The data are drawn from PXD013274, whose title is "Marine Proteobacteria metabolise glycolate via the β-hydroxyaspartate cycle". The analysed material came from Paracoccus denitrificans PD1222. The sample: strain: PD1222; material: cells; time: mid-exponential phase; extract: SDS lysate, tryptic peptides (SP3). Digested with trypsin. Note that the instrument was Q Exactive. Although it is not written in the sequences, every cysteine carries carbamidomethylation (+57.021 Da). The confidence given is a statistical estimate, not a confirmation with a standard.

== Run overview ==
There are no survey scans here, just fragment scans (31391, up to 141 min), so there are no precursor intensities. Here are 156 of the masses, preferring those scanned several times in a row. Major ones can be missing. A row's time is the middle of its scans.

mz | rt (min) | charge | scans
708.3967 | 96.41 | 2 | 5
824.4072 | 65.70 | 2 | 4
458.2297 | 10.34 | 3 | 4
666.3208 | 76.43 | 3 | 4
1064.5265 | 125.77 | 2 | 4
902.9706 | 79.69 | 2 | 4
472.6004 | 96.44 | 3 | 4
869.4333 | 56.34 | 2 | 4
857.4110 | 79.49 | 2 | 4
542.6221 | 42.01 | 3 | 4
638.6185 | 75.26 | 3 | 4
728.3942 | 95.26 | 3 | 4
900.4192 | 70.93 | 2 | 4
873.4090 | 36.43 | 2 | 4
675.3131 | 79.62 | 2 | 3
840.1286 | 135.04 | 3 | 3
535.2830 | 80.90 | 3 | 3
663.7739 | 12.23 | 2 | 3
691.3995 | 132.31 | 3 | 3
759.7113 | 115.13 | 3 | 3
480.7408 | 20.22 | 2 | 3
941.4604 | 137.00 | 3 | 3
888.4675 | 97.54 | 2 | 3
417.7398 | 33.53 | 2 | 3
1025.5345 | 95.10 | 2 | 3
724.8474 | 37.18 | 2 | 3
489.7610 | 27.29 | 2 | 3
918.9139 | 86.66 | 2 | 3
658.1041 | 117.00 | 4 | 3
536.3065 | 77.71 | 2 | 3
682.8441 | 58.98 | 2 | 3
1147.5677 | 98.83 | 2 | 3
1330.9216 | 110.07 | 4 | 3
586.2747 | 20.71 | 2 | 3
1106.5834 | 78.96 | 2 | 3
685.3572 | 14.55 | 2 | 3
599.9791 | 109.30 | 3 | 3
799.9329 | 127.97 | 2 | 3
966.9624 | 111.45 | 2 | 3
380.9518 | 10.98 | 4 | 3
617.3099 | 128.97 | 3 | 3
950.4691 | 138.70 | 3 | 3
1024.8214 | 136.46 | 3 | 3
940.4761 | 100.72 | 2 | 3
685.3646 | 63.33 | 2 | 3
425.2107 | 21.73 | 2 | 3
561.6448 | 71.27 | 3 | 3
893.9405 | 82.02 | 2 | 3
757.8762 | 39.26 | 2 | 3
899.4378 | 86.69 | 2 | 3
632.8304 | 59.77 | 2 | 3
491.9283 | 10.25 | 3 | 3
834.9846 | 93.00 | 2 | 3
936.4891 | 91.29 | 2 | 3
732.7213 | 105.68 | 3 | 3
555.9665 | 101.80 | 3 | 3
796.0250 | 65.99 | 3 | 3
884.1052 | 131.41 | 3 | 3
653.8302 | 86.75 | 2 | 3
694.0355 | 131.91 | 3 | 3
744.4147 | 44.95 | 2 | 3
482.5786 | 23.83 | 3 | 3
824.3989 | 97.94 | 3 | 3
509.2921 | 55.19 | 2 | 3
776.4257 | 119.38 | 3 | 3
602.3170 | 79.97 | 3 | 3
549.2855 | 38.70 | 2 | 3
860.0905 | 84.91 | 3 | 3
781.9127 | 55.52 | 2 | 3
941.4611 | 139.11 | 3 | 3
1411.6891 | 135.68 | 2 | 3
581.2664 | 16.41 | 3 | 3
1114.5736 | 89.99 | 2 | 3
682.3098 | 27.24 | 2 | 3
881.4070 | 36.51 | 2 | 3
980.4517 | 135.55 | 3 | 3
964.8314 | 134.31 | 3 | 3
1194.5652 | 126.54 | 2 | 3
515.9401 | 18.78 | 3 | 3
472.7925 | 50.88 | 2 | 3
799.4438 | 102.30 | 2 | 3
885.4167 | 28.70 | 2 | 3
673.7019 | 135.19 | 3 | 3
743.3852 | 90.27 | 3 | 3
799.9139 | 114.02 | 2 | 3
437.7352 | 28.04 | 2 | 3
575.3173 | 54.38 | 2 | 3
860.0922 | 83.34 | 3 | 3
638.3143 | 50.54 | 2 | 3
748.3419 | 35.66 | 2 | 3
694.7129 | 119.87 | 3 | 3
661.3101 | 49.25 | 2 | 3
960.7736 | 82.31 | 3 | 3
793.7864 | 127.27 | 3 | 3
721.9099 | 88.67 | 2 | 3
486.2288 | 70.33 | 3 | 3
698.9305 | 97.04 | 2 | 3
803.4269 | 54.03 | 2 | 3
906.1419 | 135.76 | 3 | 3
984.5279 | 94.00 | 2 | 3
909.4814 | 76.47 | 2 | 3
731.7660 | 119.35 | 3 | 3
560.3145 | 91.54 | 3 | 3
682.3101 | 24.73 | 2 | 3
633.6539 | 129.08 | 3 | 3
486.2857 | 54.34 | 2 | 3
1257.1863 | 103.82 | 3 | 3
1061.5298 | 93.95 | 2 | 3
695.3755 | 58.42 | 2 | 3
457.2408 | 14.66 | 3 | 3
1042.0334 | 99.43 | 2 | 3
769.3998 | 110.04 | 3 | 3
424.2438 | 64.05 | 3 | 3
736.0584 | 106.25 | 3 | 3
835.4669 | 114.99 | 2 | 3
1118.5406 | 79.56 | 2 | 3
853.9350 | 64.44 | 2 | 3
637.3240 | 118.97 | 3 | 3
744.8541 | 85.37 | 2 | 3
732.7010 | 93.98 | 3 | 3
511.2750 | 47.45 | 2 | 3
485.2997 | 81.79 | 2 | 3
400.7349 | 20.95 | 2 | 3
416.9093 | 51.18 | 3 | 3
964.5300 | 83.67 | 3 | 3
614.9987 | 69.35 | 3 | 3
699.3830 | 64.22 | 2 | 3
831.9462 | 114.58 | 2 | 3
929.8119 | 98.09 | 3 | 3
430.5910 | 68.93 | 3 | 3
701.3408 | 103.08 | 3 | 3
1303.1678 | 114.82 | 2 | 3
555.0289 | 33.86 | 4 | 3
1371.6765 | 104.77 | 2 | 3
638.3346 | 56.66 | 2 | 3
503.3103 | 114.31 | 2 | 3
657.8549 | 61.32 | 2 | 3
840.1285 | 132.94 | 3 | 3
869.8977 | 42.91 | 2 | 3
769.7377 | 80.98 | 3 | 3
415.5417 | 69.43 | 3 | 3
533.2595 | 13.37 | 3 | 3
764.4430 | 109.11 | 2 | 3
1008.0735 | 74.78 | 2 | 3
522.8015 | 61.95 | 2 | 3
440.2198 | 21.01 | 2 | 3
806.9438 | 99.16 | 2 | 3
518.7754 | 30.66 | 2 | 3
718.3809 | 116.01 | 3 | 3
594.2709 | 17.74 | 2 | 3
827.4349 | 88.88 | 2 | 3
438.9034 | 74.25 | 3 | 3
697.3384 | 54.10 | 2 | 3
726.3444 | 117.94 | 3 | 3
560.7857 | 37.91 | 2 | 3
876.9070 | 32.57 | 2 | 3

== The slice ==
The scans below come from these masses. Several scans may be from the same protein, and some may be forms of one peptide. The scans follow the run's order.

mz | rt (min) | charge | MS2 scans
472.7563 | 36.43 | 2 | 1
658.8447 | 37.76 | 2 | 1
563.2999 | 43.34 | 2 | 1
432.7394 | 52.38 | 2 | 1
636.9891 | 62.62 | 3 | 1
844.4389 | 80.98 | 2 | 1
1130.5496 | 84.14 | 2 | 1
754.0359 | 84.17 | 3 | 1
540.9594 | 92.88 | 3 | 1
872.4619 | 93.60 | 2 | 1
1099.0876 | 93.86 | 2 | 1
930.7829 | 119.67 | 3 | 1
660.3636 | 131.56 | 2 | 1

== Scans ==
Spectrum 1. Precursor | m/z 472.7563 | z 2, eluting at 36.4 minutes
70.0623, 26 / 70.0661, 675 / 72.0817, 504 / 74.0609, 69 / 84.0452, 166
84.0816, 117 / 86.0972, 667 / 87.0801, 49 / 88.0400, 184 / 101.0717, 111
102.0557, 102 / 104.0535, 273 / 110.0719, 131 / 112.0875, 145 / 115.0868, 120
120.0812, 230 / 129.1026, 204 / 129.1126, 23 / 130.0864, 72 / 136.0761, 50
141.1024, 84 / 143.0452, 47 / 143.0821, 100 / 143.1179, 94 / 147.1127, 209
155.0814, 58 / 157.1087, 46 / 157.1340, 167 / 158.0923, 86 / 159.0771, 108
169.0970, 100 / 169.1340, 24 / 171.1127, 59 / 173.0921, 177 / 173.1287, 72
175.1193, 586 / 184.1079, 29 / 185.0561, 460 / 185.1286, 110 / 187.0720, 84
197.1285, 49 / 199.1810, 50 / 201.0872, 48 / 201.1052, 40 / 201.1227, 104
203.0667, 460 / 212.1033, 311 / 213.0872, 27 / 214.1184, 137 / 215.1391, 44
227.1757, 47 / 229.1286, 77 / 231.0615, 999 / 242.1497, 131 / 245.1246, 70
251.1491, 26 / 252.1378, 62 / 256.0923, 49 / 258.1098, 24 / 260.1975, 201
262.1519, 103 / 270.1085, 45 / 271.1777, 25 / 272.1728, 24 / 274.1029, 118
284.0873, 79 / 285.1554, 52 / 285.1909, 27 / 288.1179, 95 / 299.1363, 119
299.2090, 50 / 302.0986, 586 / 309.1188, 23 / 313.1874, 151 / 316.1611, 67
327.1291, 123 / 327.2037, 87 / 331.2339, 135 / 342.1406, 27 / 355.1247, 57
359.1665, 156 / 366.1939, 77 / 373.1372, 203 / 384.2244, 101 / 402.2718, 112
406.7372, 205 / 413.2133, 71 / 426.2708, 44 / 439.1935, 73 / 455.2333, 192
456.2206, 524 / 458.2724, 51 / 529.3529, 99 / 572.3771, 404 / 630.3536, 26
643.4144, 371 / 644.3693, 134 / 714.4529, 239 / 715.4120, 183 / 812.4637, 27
Fragment ions: y1 +K 147.1127; y2 +L 260.1975; y3 +A 331.2339; y4 +A 402.2718; y6 +VA 572.3771; y7 +A 643.4144; y8 +A 714.4529; b2 +DD 231.0615; b3 +A 302.0986; b4 +A 373.1372; y1-H2O 129.1026; y1-NH3 130.0864; b3-H2O 284.0873; b4-H2O 355.1247; a1 88.0400; a2 203.0667; a3 274.1029; internal AAA 214.1184; internal AAV 242.1497; internal DAA 258.1098; internal AAVA 313.1874; internal AAAL 327.2037; immonium V 72.0817; immonium K-NH3 84.0816; immonium L/I 86.0972
Possible identities:
  DDAAVAAALK	99%

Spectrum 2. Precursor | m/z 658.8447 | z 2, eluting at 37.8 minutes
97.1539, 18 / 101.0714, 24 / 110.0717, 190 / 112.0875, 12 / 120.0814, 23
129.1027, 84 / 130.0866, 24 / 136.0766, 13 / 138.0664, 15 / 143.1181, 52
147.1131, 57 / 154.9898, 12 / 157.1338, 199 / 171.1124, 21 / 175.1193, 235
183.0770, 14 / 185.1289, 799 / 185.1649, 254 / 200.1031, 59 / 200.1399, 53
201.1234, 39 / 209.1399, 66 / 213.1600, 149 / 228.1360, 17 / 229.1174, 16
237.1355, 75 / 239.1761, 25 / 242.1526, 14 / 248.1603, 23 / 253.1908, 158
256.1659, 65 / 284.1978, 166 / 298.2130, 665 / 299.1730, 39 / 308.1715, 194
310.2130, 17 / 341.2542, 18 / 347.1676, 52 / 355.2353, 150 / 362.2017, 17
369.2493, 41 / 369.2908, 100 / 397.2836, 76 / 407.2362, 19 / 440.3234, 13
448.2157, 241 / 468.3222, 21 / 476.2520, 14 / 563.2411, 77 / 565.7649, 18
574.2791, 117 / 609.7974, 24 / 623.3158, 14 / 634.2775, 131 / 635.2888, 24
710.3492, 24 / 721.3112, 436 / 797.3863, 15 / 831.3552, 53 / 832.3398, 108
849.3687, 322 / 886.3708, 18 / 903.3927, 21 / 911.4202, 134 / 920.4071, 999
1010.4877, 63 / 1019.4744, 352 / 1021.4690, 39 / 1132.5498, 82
Fragment ions: y1 +R 175.1193; y3 +GD 347.1676; y4 +T 448.2157; y5 +D 563.2411; y6 +A 634.2775; y7 +S 721.3112; y8 +Q 849.3687; y9 +A 920.4071; y10 +V 1019.4744; y11 +L 1132.5498; b2 +LA 185.1289; b3 +L 298.2130; b4 +V 397.2836; b5 +A 468.3222; y8-H2O 831.3552; y8-NH3 832.3398; a2 157.1338; a5 440.3234; internal VA-CO 143.1181; internal VA 171.1124; internal LV-CO 185.1649; internal AQ 200.1031; internal LV 213.1600; internal ALV 284.1978; internal VAQ 299.1730; internal ALVA 355.2353; immonium Q 101.0714; immonium R-NH3 112.0875
Possible identities:
  LALVAQSADTGDR	99%

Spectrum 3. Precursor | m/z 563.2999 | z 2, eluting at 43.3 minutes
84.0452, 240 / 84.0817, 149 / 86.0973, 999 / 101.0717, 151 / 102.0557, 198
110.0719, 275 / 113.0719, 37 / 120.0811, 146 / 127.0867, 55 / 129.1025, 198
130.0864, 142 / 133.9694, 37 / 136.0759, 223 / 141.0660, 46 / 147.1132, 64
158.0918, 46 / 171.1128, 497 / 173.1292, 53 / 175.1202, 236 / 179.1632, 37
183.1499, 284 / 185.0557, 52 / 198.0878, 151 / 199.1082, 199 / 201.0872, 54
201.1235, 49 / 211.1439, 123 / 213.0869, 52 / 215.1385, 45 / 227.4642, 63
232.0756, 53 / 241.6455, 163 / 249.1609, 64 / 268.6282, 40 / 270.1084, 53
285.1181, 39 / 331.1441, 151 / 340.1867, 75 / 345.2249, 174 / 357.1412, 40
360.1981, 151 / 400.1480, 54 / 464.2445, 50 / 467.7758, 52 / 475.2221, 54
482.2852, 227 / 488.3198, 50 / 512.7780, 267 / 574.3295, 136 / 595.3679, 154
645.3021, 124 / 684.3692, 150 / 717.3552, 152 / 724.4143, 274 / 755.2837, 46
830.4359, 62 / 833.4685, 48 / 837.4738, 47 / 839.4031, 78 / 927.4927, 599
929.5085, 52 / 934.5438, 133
Fragment ions: y1 +R 175.1202; y4 +GAG 360.1981; y5 +D 475.2221; y7 +EL 717.3552; y8 +L 830.4359; y9 +P 927.4927; y9++ 464.2445; y10++ +P 512.7780; b2 +TP 199.1082; y1-NH3 158.0918; a2 171.1128; internal PLE 340.1867; immonium E-H2O 84.0452; immonium L/I 86.0973; immonium E 102.0557
Possible identities:
  TPPLELDGAGR	99%

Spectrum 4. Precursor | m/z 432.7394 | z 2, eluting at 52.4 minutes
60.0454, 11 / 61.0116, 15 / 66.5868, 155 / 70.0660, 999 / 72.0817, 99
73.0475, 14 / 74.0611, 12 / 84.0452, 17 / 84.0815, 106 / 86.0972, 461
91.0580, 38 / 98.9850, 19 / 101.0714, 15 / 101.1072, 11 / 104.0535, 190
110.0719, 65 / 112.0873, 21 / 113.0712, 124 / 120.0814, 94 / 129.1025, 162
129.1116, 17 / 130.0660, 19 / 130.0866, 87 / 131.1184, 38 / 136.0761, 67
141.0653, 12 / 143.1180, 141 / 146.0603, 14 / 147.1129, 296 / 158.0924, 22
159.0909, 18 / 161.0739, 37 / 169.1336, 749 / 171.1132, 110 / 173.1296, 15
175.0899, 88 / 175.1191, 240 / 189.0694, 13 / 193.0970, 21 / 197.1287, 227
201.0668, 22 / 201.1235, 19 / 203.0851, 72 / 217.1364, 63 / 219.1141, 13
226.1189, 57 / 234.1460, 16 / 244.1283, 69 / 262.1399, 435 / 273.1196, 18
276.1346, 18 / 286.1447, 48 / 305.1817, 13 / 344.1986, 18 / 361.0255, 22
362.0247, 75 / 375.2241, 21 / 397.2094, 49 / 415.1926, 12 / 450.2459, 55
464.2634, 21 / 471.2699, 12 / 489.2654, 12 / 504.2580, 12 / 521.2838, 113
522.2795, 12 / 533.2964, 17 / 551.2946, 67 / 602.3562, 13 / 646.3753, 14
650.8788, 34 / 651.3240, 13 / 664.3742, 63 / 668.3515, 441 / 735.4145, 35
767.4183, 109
Fragment ions: y1 +R 175.1191; y3 +FQ 450.2459; y4 +A 521.2838; y5 +F 668.3515; y6 +V 767.4183; b2 +PV 197.1287; b3 +F 344.1986; y1-NH3 158.0924; y4-NH3 504.2580; y5-NH3 651.3240; a2 169.1336; internal FA 219.1141; internal FQ 276.1346; immonium P 70.0660; immonium V 72.0817; immonium Q-NH3 84.0452; immonium Q 101.0714; immonium R-NH3 112.0873; immonium F 120.0814
Possible identities:
  PVFAFQR	98%

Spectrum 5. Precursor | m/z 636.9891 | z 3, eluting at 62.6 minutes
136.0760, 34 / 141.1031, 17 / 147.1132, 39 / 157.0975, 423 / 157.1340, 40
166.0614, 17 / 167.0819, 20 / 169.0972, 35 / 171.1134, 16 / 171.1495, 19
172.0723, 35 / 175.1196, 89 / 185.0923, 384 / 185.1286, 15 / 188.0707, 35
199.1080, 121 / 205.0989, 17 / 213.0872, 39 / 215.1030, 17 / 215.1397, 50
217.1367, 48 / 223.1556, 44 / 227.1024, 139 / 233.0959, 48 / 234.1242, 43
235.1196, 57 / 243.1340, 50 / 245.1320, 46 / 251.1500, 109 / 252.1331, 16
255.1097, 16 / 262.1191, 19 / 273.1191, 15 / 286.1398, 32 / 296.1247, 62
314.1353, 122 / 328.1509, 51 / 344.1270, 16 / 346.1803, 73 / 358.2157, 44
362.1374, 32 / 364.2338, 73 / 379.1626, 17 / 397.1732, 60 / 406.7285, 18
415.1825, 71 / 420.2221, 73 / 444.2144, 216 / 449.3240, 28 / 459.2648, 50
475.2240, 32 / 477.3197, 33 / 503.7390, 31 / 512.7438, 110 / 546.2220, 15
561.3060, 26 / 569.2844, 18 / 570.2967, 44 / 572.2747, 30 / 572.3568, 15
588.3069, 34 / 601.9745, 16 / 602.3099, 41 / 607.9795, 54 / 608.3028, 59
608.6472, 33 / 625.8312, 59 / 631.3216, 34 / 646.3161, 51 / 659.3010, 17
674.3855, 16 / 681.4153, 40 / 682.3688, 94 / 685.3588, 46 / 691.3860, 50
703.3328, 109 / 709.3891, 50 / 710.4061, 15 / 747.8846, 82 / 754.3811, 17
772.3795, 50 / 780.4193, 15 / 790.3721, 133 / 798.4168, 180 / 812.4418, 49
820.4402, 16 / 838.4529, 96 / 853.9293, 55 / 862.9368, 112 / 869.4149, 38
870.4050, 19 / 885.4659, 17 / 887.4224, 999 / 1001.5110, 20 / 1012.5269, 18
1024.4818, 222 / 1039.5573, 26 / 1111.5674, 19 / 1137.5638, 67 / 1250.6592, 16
Fragment ions: y1 +R 175.1196; y4 +SSA 420.2221; y6 +PE 646.3161; y7 +G 703.3328; y8 +S 790.3721; y9 +P 887.4224; y9++ 444.2144; y10 +H 1024.4818; y10++ 512.7438; y11 +L 1137.5638; y11++ 569.2844; y12 +L 1250.6592; y12++ 625.8312; y13++ +L 682.3688; y14++ +M 747.8846; y15++ +T 798.4168; y16++ +E 862.9368; y17+++ +P 607.9795; b2 +SP 185.0923; b3 +E 314.1353; b4 +T 415.1825; b5 +M 546.2220; b6 +L 659.3010; b7 +L 772.3795; b8 +L 885.4659; y9-H2O 869.4149; y9-NH3 870.4050; y10-H2O++ 503.7390; y16-H2O++ 853.9293; b2-H2O 167.0819; b3-H2O 296.1247; b4-H2O 397.1732; b7-H2O 754.3811; a2 157.0975; a3 286.1398; prec-NH3+++ 631.3216; internal PE-CO 199.1080; internal TM-CO 205.0989; internal ML-CO 217.1367; internal LH-CO 223.1556; internal PE 227.1024; internal TM 233.0959; internal HP 235.1196; internal ML 245.1320; internal LH 251.1500; internal PET 328.1509; internal ETM-H2O 344.1270; internal TML 346.1803; internal MLL 358.2157; internal ETM 362.1374; internal LLH 364.2338; internal TMLL 459.2648; internal ETML 475.2240; internal LLLH 477.3197; internal PETML 572.2747; internal PETMLL 685.3588
Possible identities:
  SPETMLLLHPSGPESSAR	99%

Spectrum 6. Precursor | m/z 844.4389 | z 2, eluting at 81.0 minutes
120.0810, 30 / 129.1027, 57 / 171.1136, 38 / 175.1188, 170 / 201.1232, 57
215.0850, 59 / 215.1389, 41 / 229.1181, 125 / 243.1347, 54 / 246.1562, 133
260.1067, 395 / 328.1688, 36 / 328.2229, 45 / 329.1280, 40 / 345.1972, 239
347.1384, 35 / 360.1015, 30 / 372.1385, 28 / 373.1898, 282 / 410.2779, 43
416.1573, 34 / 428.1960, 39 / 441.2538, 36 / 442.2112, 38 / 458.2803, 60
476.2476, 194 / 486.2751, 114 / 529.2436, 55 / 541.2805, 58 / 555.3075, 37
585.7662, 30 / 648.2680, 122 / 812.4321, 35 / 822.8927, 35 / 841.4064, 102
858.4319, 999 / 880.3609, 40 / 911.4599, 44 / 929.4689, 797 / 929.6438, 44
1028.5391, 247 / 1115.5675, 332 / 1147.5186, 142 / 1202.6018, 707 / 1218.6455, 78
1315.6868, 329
Fragment ions: y1 +R 175.1188; y2 +A 246.1562; y4 +TE 476.2476; y8 858.4319; y9 +A 929.4689; y10 +V 1028.5391; y11 +S 1115.5675; y12 +S 1202.6018; y13 +L 1315.6868; b3 +AGM 260.1067; b4 +I 373.1898; b5 +L 486.2751; y8-NH3 841.4064; y9-H2O 911.4599; b9-H2O 812.4321; a4 345.1972; a5 458.2803; internal VA 171.1136; internal LS 201.1232; internal LD 229.1181
Possible identities:
  AGMILSSVAPGLDTEAR	99%

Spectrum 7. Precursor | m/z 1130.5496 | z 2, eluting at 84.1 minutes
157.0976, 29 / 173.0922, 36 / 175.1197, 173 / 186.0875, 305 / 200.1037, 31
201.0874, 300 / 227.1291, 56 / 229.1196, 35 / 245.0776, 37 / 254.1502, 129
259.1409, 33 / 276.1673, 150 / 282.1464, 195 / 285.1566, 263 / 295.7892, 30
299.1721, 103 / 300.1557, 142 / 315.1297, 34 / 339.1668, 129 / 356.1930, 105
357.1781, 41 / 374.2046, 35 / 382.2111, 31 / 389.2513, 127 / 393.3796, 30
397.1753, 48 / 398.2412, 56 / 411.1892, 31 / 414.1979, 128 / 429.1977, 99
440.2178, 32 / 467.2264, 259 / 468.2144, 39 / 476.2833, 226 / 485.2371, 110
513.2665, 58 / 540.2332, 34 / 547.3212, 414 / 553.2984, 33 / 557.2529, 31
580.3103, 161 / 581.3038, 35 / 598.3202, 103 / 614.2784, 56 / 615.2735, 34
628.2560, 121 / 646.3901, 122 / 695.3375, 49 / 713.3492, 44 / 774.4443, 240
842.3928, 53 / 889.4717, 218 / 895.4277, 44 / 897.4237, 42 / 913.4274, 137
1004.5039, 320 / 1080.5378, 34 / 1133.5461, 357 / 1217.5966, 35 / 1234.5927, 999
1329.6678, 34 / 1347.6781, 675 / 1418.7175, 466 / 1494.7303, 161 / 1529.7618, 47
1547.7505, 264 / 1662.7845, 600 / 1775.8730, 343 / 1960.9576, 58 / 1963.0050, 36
Fragment ions: y1 +R 175.1197; y2 +T 276.1673; y3 +L 389.2513; y4 +S 476.2833; y5 +A 547.3212; y6 +V 646.3901; y7 +Q 774.4443; y8 +D 889.4717; y9 +D 1004.5039; y10 +E 1133.5461; y11 +T 1234.5927; y12 +L 1347.6781; y13 +A 1418.7175; y14 +E 1547.7505; y15 +D 1662.7845; y16 +L 1775.8730; y18 +GQ 1960.9576; b2 +EA 201.0874; b3 +V 300.1557; b4 +G 357.1781; b5 +Q 485.2371; b6 +L 598.3202; b7 +D 713.3492; b8 +E 842.3928; b9 +A 913.4274; y2-NH3 259.1409; y12-H2O 1329.6678; b3-H2O 282.1464; b4-H2O 339.1668; b5-H2O 467.2264; b5-NH3 468.2144; b6-H2O 580.3103; b7-H2O 695.3375; a2 173.0922; internal VG 157.0976; internal GQ 186.0875; internal LD 229.1196; internal DE 245.0776; internal VGQ 285.1566; internal GQL 299.1721; internal AVGQ 356.1930; internal VGQL 398.2412; internal GQLD 414.1979; internal LDEA 429.1977
Possible identities:
  EAVGQLDEALTEDDQVASLTR	99%

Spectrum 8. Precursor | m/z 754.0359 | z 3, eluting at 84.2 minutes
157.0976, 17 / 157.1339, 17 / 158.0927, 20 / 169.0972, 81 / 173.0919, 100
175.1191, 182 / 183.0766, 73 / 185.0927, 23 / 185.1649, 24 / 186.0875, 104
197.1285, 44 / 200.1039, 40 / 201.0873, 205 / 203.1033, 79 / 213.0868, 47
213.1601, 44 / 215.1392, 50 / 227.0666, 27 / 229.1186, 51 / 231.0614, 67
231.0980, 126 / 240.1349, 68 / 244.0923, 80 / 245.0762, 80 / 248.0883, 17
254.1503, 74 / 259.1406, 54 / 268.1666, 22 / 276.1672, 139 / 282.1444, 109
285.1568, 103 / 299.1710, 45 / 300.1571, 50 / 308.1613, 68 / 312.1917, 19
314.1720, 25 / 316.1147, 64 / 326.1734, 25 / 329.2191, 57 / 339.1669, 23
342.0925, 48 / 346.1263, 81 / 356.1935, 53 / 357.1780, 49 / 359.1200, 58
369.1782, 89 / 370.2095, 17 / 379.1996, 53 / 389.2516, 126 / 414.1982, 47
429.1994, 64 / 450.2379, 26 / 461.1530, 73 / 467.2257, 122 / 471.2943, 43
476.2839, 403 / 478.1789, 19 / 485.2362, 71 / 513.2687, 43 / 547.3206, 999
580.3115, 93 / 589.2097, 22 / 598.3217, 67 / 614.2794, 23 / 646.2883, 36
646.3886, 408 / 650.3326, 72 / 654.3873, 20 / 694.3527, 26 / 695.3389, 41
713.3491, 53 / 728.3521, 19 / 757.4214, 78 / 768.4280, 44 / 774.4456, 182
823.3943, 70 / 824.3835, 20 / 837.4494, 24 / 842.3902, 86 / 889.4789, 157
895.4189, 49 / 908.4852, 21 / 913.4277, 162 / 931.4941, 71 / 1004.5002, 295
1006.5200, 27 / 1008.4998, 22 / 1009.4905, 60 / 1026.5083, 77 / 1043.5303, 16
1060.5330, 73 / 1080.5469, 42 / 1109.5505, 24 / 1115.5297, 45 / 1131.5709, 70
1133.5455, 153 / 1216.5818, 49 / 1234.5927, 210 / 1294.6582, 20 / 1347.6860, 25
The same neutral mass as scan 7, at another charge and at about the same time. Recurring here: that scan's y5, y6, y7, y8, y9, y10, y11 and y12.
Fragment ions: y1 +R 175.1191; y2 +T 276.1672; y3 +L 389.2516; y4 +S 476.2839; y5 +A 547.3206; y6 +V 646.3886; y7 +Q 774.4456; y8 +D 889.4789; y9 +D 1004.5002; y10 +E 1133.5455; y11 +T 1234.5927; y12 +L 1347.6860; b2 +EA 201.0873; b3 +V 300.1571; b4 +G 357.1780; b5 +Q 485.2362; b6 +L 598.3217; b7 +D 713.3491; b8 +E 842.3902; b9 +A 913.4277; b10 +L 1026.5083; y1-NH3 158.0927; y2-NH3 259.1406; y7-NH3 757.4214; y10-H2O 1115.5297; y11-H2O 1216.5818; b2-H2O 183.0766; b3-H2O 282.1444; b4-H2O 339.1669; b5-H2O 467.2257; b6-H2O 580.3115; b7-H2O 695.3389; b8-H2O 824.3835; b9-H2O 895.4189; b10-H2O 1008.4998; b10-NH3 1009.4905; b11-H2O 1109.5505; a2 173.0919; internal VG 157.0976; internal GQ 186.0875; internal LT-H2O 197.1285; internal TE-CO 203.1033; internal TE-H2O 213.0868; internal LT 215.1392; internal DE-H2O 227.0666; internal LD 229.1186; internal DD 231.0614; internal TE 231.0980; internal DQ 244.0923; internal DE 245.0762; internal VGQ 285.1568; internal GQL 299.1710; internal EAL 314.1720; internal DEA 316.1147; internal TED 346.1263; internal AVGQ 356.1935; internal DDQ 359.1200; internal GQLD 414.1982; internal LDEA 429.1994; internal TEDD 461.1530
Possible identities:
  EAVGQLDEALTEDDQVASLTR	99%

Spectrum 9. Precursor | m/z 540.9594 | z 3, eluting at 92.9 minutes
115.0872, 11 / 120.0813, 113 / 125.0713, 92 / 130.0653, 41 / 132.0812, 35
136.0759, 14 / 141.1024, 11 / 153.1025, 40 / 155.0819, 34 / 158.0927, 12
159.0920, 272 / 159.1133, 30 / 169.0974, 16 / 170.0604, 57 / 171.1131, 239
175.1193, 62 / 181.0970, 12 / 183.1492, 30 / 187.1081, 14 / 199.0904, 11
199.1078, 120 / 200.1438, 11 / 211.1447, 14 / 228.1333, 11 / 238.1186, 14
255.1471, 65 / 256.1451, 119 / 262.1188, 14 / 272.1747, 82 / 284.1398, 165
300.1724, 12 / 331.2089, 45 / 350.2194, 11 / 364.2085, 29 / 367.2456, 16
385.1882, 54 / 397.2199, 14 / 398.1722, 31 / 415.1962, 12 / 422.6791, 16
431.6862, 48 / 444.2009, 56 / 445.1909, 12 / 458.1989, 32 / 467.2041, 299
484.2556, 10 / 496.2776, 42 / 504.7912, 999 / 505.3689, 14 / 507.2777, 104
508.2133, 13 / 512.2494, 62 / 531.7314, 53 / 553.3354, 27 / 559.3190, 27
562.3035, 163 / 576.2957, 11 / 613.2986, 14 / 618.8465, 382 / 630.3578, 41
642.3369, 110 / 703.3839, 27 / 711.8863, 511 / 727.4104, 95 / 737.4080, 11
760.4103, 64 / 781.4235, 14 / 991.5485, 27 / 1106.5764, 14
Fragment ions: y1 +R 175.1193; y2 +P 272.1747; y5 +PWS 642.3369; y8++ +PLR 504.7912; y9++ +D 562.3035; y10++ +L 618.8465; y11++ +W 711.8863; y12++ +P 760.4103; y12+++ 507.2777; b2 +TP 199.1078; b3 +W 385.1882; b5 +LD 613.2986; y1-NH3 158.0927; y2-NH3 255.1471; y8-NH3 991.5485; y8-NH3++ 496.2776; y9-NH3 1106.5764; b2-H2O 181.0970; a2 171.1131; internal PL-CO 183.1492; internal PL 211.1447; internal PW-CO 256.1451; internal PW 284.1398; internal WL 300.1724; internal PLR 367.2456; internal WLD 415.1962; internal PWLD 512.2494; internal PLRPWS 737.4080; immonium W 159.0920
Possible identities:
  TPWLDPLRPWSPR	99%
Apparently also in the isolation window: TPVAALIGTAPALDGVR/3 at m/z 541.31, with y3 331.2089; b6 553.3354; y5 559.3190; y6 630.3578; y7 727.4104

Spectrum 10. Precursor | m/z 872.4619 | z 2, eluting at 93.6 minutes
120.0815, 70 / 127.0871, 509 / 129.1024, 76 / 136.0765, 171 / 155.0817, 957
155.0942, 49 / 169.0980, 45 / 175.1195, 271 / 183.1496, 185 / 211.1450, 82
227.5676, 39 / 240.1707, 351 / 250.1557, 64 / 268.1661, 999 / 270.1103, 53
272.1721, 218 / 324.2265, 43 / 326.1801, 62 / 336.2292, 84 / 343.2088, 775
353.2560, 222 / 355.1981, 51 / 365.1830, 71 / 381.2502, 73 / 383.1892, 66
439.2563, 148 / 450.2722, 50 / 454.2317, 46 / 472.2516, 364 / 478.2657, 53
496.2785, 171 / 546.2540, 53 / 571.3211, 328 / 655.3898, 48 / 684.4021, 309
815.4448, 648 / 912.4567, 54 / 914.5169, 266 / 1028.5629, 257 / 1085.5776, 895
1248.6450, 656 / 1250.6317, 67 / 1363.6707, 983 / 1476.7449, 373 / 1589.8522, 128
Fragment ions: y1 +R 175.1195; y3 +PA 343.2088; y4 +E 472.2516; y5 +V 571.3211; y6 +I 684.4021; y7 +M 815.4448; y8 +V 914.5169; y9 +N 1028.5629; y10 +G 1085.5776; y11 +Y 1248.6450; y12 +D 1363.6707; y13 +L 1476.7449; y14 +L 1589.8522; b2 +GP 155.0817; b3 +L 268.1661; b4 +L 381.2502; b5 +D 496.2785; y3-NH3 326.1801; b3-H2O 250.1557; b5-H2O 478.2657; b9-NH3 912.4567; a2 127.0871; a3 240.1707; a4 353.2560; internal PA 169.0980; internal PL-CO 183.1496; internal PL 211.1450; internal PLL 324.2265; internal PLLD 439.2563; immonium Y 136.0765
Possible identities:
  GPLLDYGNVMIVEPAR	99%

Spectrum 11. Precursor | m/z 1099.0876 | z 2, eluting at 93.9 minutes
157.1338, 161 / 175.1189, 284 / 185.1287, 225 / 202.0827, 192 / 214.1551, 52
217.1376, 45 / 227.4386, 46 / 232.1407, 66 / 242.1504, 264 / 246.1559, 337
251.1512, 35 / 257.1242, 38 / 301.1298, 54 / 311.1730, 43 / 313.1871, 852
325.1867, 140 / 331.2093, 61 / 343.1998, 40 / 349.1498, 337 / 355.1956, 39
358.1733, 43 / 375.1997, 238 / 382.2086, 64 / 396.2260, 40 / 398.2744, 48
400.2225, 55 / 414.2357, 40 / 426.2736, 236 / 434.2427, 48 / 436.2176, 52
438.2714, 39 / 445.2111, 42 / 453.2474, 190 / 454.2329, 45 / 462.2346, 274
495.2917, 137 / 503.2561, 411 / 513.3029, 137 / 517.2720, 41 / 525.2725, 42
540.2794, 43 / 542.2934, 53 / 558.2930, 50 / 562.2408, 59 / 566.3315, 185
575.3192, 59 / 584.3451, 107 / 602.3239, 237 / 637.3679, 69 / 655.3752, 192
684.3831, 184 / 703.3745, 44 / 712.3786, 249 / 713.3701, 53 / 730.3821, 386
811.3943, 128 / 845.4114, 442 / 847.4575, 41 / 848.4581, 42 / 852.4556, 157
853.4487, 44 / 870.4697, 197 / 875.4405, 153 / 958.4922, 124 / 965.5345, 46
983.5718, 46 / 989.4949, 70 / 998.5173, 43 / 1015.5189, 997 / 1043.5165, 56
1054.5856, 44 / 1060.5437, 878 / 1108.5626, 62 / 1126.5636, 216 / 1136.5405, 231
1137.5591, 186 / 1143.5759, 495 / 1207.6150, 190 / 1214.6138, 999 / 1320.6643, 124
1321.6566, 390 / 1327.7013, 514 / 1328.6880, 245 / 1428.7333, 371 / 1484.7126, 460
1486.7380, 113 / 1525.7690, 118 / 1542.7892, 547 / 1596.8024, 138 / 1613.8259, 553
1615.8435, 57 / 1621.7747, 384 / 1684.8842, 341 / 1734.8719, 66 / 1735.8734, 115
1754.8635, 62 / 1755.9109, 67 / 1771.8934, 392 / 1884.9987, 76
Fragment ions: y1 +R 175.1189; y2 +A 246.1559; y3 +E 375.1997; y4 +Q 503.2561; y5 +V 602.3239; y6 +Q 730.3821; y7 +D 845.4114; y8 +L 958.4922; y9 +G 1015.5189; y10 +Q 1143.5759; y11 +A 1214.6138; y12 +L 1327.7013; y13 +T 1428.7333; y14 +N 1542.7892; y15 +A 1613.8259; y17 +SA 1771.8934; y18 +L 1884.9987; b2 +AI 185.1287; b3 +Q 313.1871; b4 +L 426.2736; b5 +S 513.3029; b6 +A 584.3451; b7 +A 655.3752; b9 +NT 870.4697; b11 +LA 1054.5856; y3-NH3 358.1733; y6-H2O 712.3786; y10-NH3 1126.5636; y14-NH3 1525.7690; y15-NH3 1596.8024; y17-NH3 1754.8635; y19-NH3++ 998.5173; b5-H2O 495.2917; b6-H2O 566.3315; b7-H2O 637.3679; b9-H2O 852.4556; b9-NH3 853.4487; b10-H2O 965.5345; a2 157.1338; a4 398.2744; internal IQ-CO 214.1551; internal IQ 242.1504; internal AAN 257.1242; internal LSAA 343.1998; internal QLSA 400.2225; internal TLAQ 414.2357
Possible identities:
  AIQLSAANTLAQGLDQVQEAR	99%

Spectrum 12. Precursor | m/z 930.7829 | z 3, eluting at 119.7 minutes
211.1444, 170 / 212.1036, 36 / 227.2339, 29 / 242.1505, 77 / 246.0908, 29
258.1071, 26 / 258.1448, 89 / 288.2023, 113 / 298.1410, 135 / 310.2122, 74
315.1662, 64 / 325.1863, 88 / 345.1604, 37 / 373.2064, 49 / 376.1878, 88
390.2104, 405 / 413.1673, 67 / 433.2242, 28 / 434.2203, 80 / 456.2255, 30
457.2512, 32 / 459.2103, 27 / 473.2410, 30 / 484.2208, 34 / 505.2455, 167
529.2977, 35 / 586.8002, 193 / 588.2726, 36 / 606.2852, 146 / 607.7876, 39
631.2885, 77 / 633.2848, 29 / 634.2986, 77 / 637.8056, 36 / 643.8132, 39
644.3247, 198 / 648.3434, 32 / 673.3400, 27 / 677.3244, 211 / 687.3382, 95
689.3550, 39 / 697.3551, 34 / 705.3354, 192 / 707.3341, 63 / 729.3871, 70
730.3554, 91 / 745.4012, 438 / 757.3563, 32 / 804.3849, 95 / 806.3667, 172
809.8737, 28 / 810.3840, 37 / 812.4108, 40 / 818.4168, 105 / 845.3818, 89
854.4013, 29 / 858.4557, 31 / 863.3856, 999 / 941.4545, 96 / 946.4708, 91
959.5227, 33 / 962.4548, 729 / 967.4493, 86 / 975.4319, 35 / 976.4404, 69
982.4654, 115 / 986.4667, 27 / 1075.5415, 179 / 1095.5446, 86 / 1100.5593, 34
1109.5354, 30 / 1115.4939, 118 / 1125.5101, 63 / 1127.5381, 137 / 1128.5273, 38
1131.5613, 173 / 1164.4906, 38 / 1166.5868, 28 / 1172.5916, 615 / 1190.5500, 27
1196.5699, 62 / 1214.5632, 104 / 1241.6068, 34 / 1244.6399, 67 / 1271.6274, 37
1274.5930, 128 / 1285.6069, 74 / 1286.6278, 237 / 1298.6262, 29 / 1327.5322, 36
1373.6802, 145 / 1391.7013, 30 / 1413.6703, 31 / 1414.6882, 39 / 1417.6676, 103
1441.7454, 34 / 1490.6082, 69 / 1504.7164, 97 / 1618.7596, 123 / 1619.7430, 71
Fragment ions: y4 390.2104; y6 +TD 606.2852; y7 +A 677.3244; y8 +E 806.3667; y9 +G 863.3856; y10 +V 962.4548; y11 +I 1075.5415; y12 +P 1172.5916; y12++ 586.8002; y13 +N 1286.6278; y13++ 643.8132; y14 +M 1417.6676; b3 +GKE 315.1662; b5 +TL 529.2977; b6 +D 644.3247; b8 +PA 812.4108; b9 +E 941.4545; b10 +W 1127.5381; b11 +F 1274.5930; b11++ 637.8056; b12 +V 1373.6802; b12++ 687.3382; b13 +M 1504.7164; b14 +N 1618.7596; b14++ 809.8737; y6-H2O 588.2726; y9-H2O 845.3818; b3-NH3 298.1410; b10-H2O 1109.5354; internal PI 211.1444; internal NP 212.1036; internal MN 246.0908; internal GEA 258.1071; internal KE 258.1448; internal PIV 310.2122; internal NPI 325.1863; internal VMN 345.1604; internal DPAE 413.1673; internal WFV 433.2242; internal MNPI 456.2255; internal ETLD 459.2103; internal PAEW 484.2208; internal PAEWF 631.2885; internal PAEWFV 730.3554
Possible identities:
  GKETLDPAEWFVMNPIVGEATDGTGR	99%

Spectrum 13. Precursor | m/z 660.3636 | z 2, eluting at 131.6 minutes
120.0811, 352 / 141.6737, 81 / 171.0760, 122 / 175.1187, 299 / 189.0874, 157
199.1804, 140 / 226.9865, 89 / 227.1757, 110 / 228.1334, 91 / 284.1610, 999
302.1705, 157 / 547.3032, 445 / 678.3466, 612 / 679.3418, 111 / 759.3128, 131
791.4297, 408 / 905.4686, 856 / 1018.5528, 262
Fragment ions: y1 +R 175.1187; y5 547.3032; y6 +M 678.3466; y7 +L 791.4297; y8 +N 905.4686; y9 +L 1018.5528; b2 +ST 189.0874; b3 +L 302.1705; b2-H2O 171.0760; b3-H2O 284.1610; internal LL-CO 199.1804; internal LL 227.1757; internal LN 228.1334
Possible identities:
  STLLNLMAGLMR	99%

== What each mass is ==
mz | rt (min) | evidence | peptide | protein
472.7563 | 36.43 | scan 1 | DDAAVAAALK | ABC transporter related protein (A1B1R7)
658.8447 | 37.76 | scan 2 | LALVAQSADTGDR | ABC transporter related protein (A1B1R7)
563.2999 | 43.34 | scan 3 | TPPLELDGAGR | ABC transporter related protein (A1B1R7)
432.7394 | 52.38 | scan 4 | PVFAFQR | ABC transporter related protein (A1B1R7)
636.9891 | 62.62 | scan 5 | SPETMLLLHPSGPESSAR | Peptidase M23B (A1B500)
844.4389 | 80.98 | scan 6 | AGMILSSVAPGLDTEAR | Peptidase M23B (A1B500)
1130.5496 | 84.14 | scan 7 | EAVGQLDEALTEDDQVASLTR | Peptidase M23B (A1B500)
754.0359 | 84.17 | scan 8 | EAVGQLDEALTEDDQVASLTR | Peptidase M23B (A1B500)
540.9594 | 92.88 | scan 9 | TPWLDPLRPWSPR | ABC transporter related protein (A1B1R7)
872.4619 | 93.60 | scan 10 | GPLLDYGNVMIVEPAR | Peptidase M23B (A1B500)
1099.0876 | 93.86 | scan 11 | AIQLSAANTLAQGLDQVQEAR | Peptidase M23B (A1B500)
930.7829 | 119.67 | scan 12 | GKETLDPAEWFVMNPIVGEATDGTGR | Peptidase M23B (A1B500)
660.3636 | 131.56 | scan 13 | STLLNLMAGLMR | ABC transporter related protein (A1B1R7)

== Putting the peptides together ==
- Scans 1, 2, 3, 4, 9 and 13: 6 peptides of ABC transporter related protein (Pden_1360, A1B1R7). These scans cover residues 2-12, 44-55, 80-92, 104-126 and 248-254 of its 256 residues.
- Scans 5, 6, 7, 8, 10, 11 and 12: 6 peptides of Peptidase M23B (Pden_2507, A1B500). These scans cover residues 49-69, 119-153, 167-187, 296-311 and 377-402 of its 411 residues.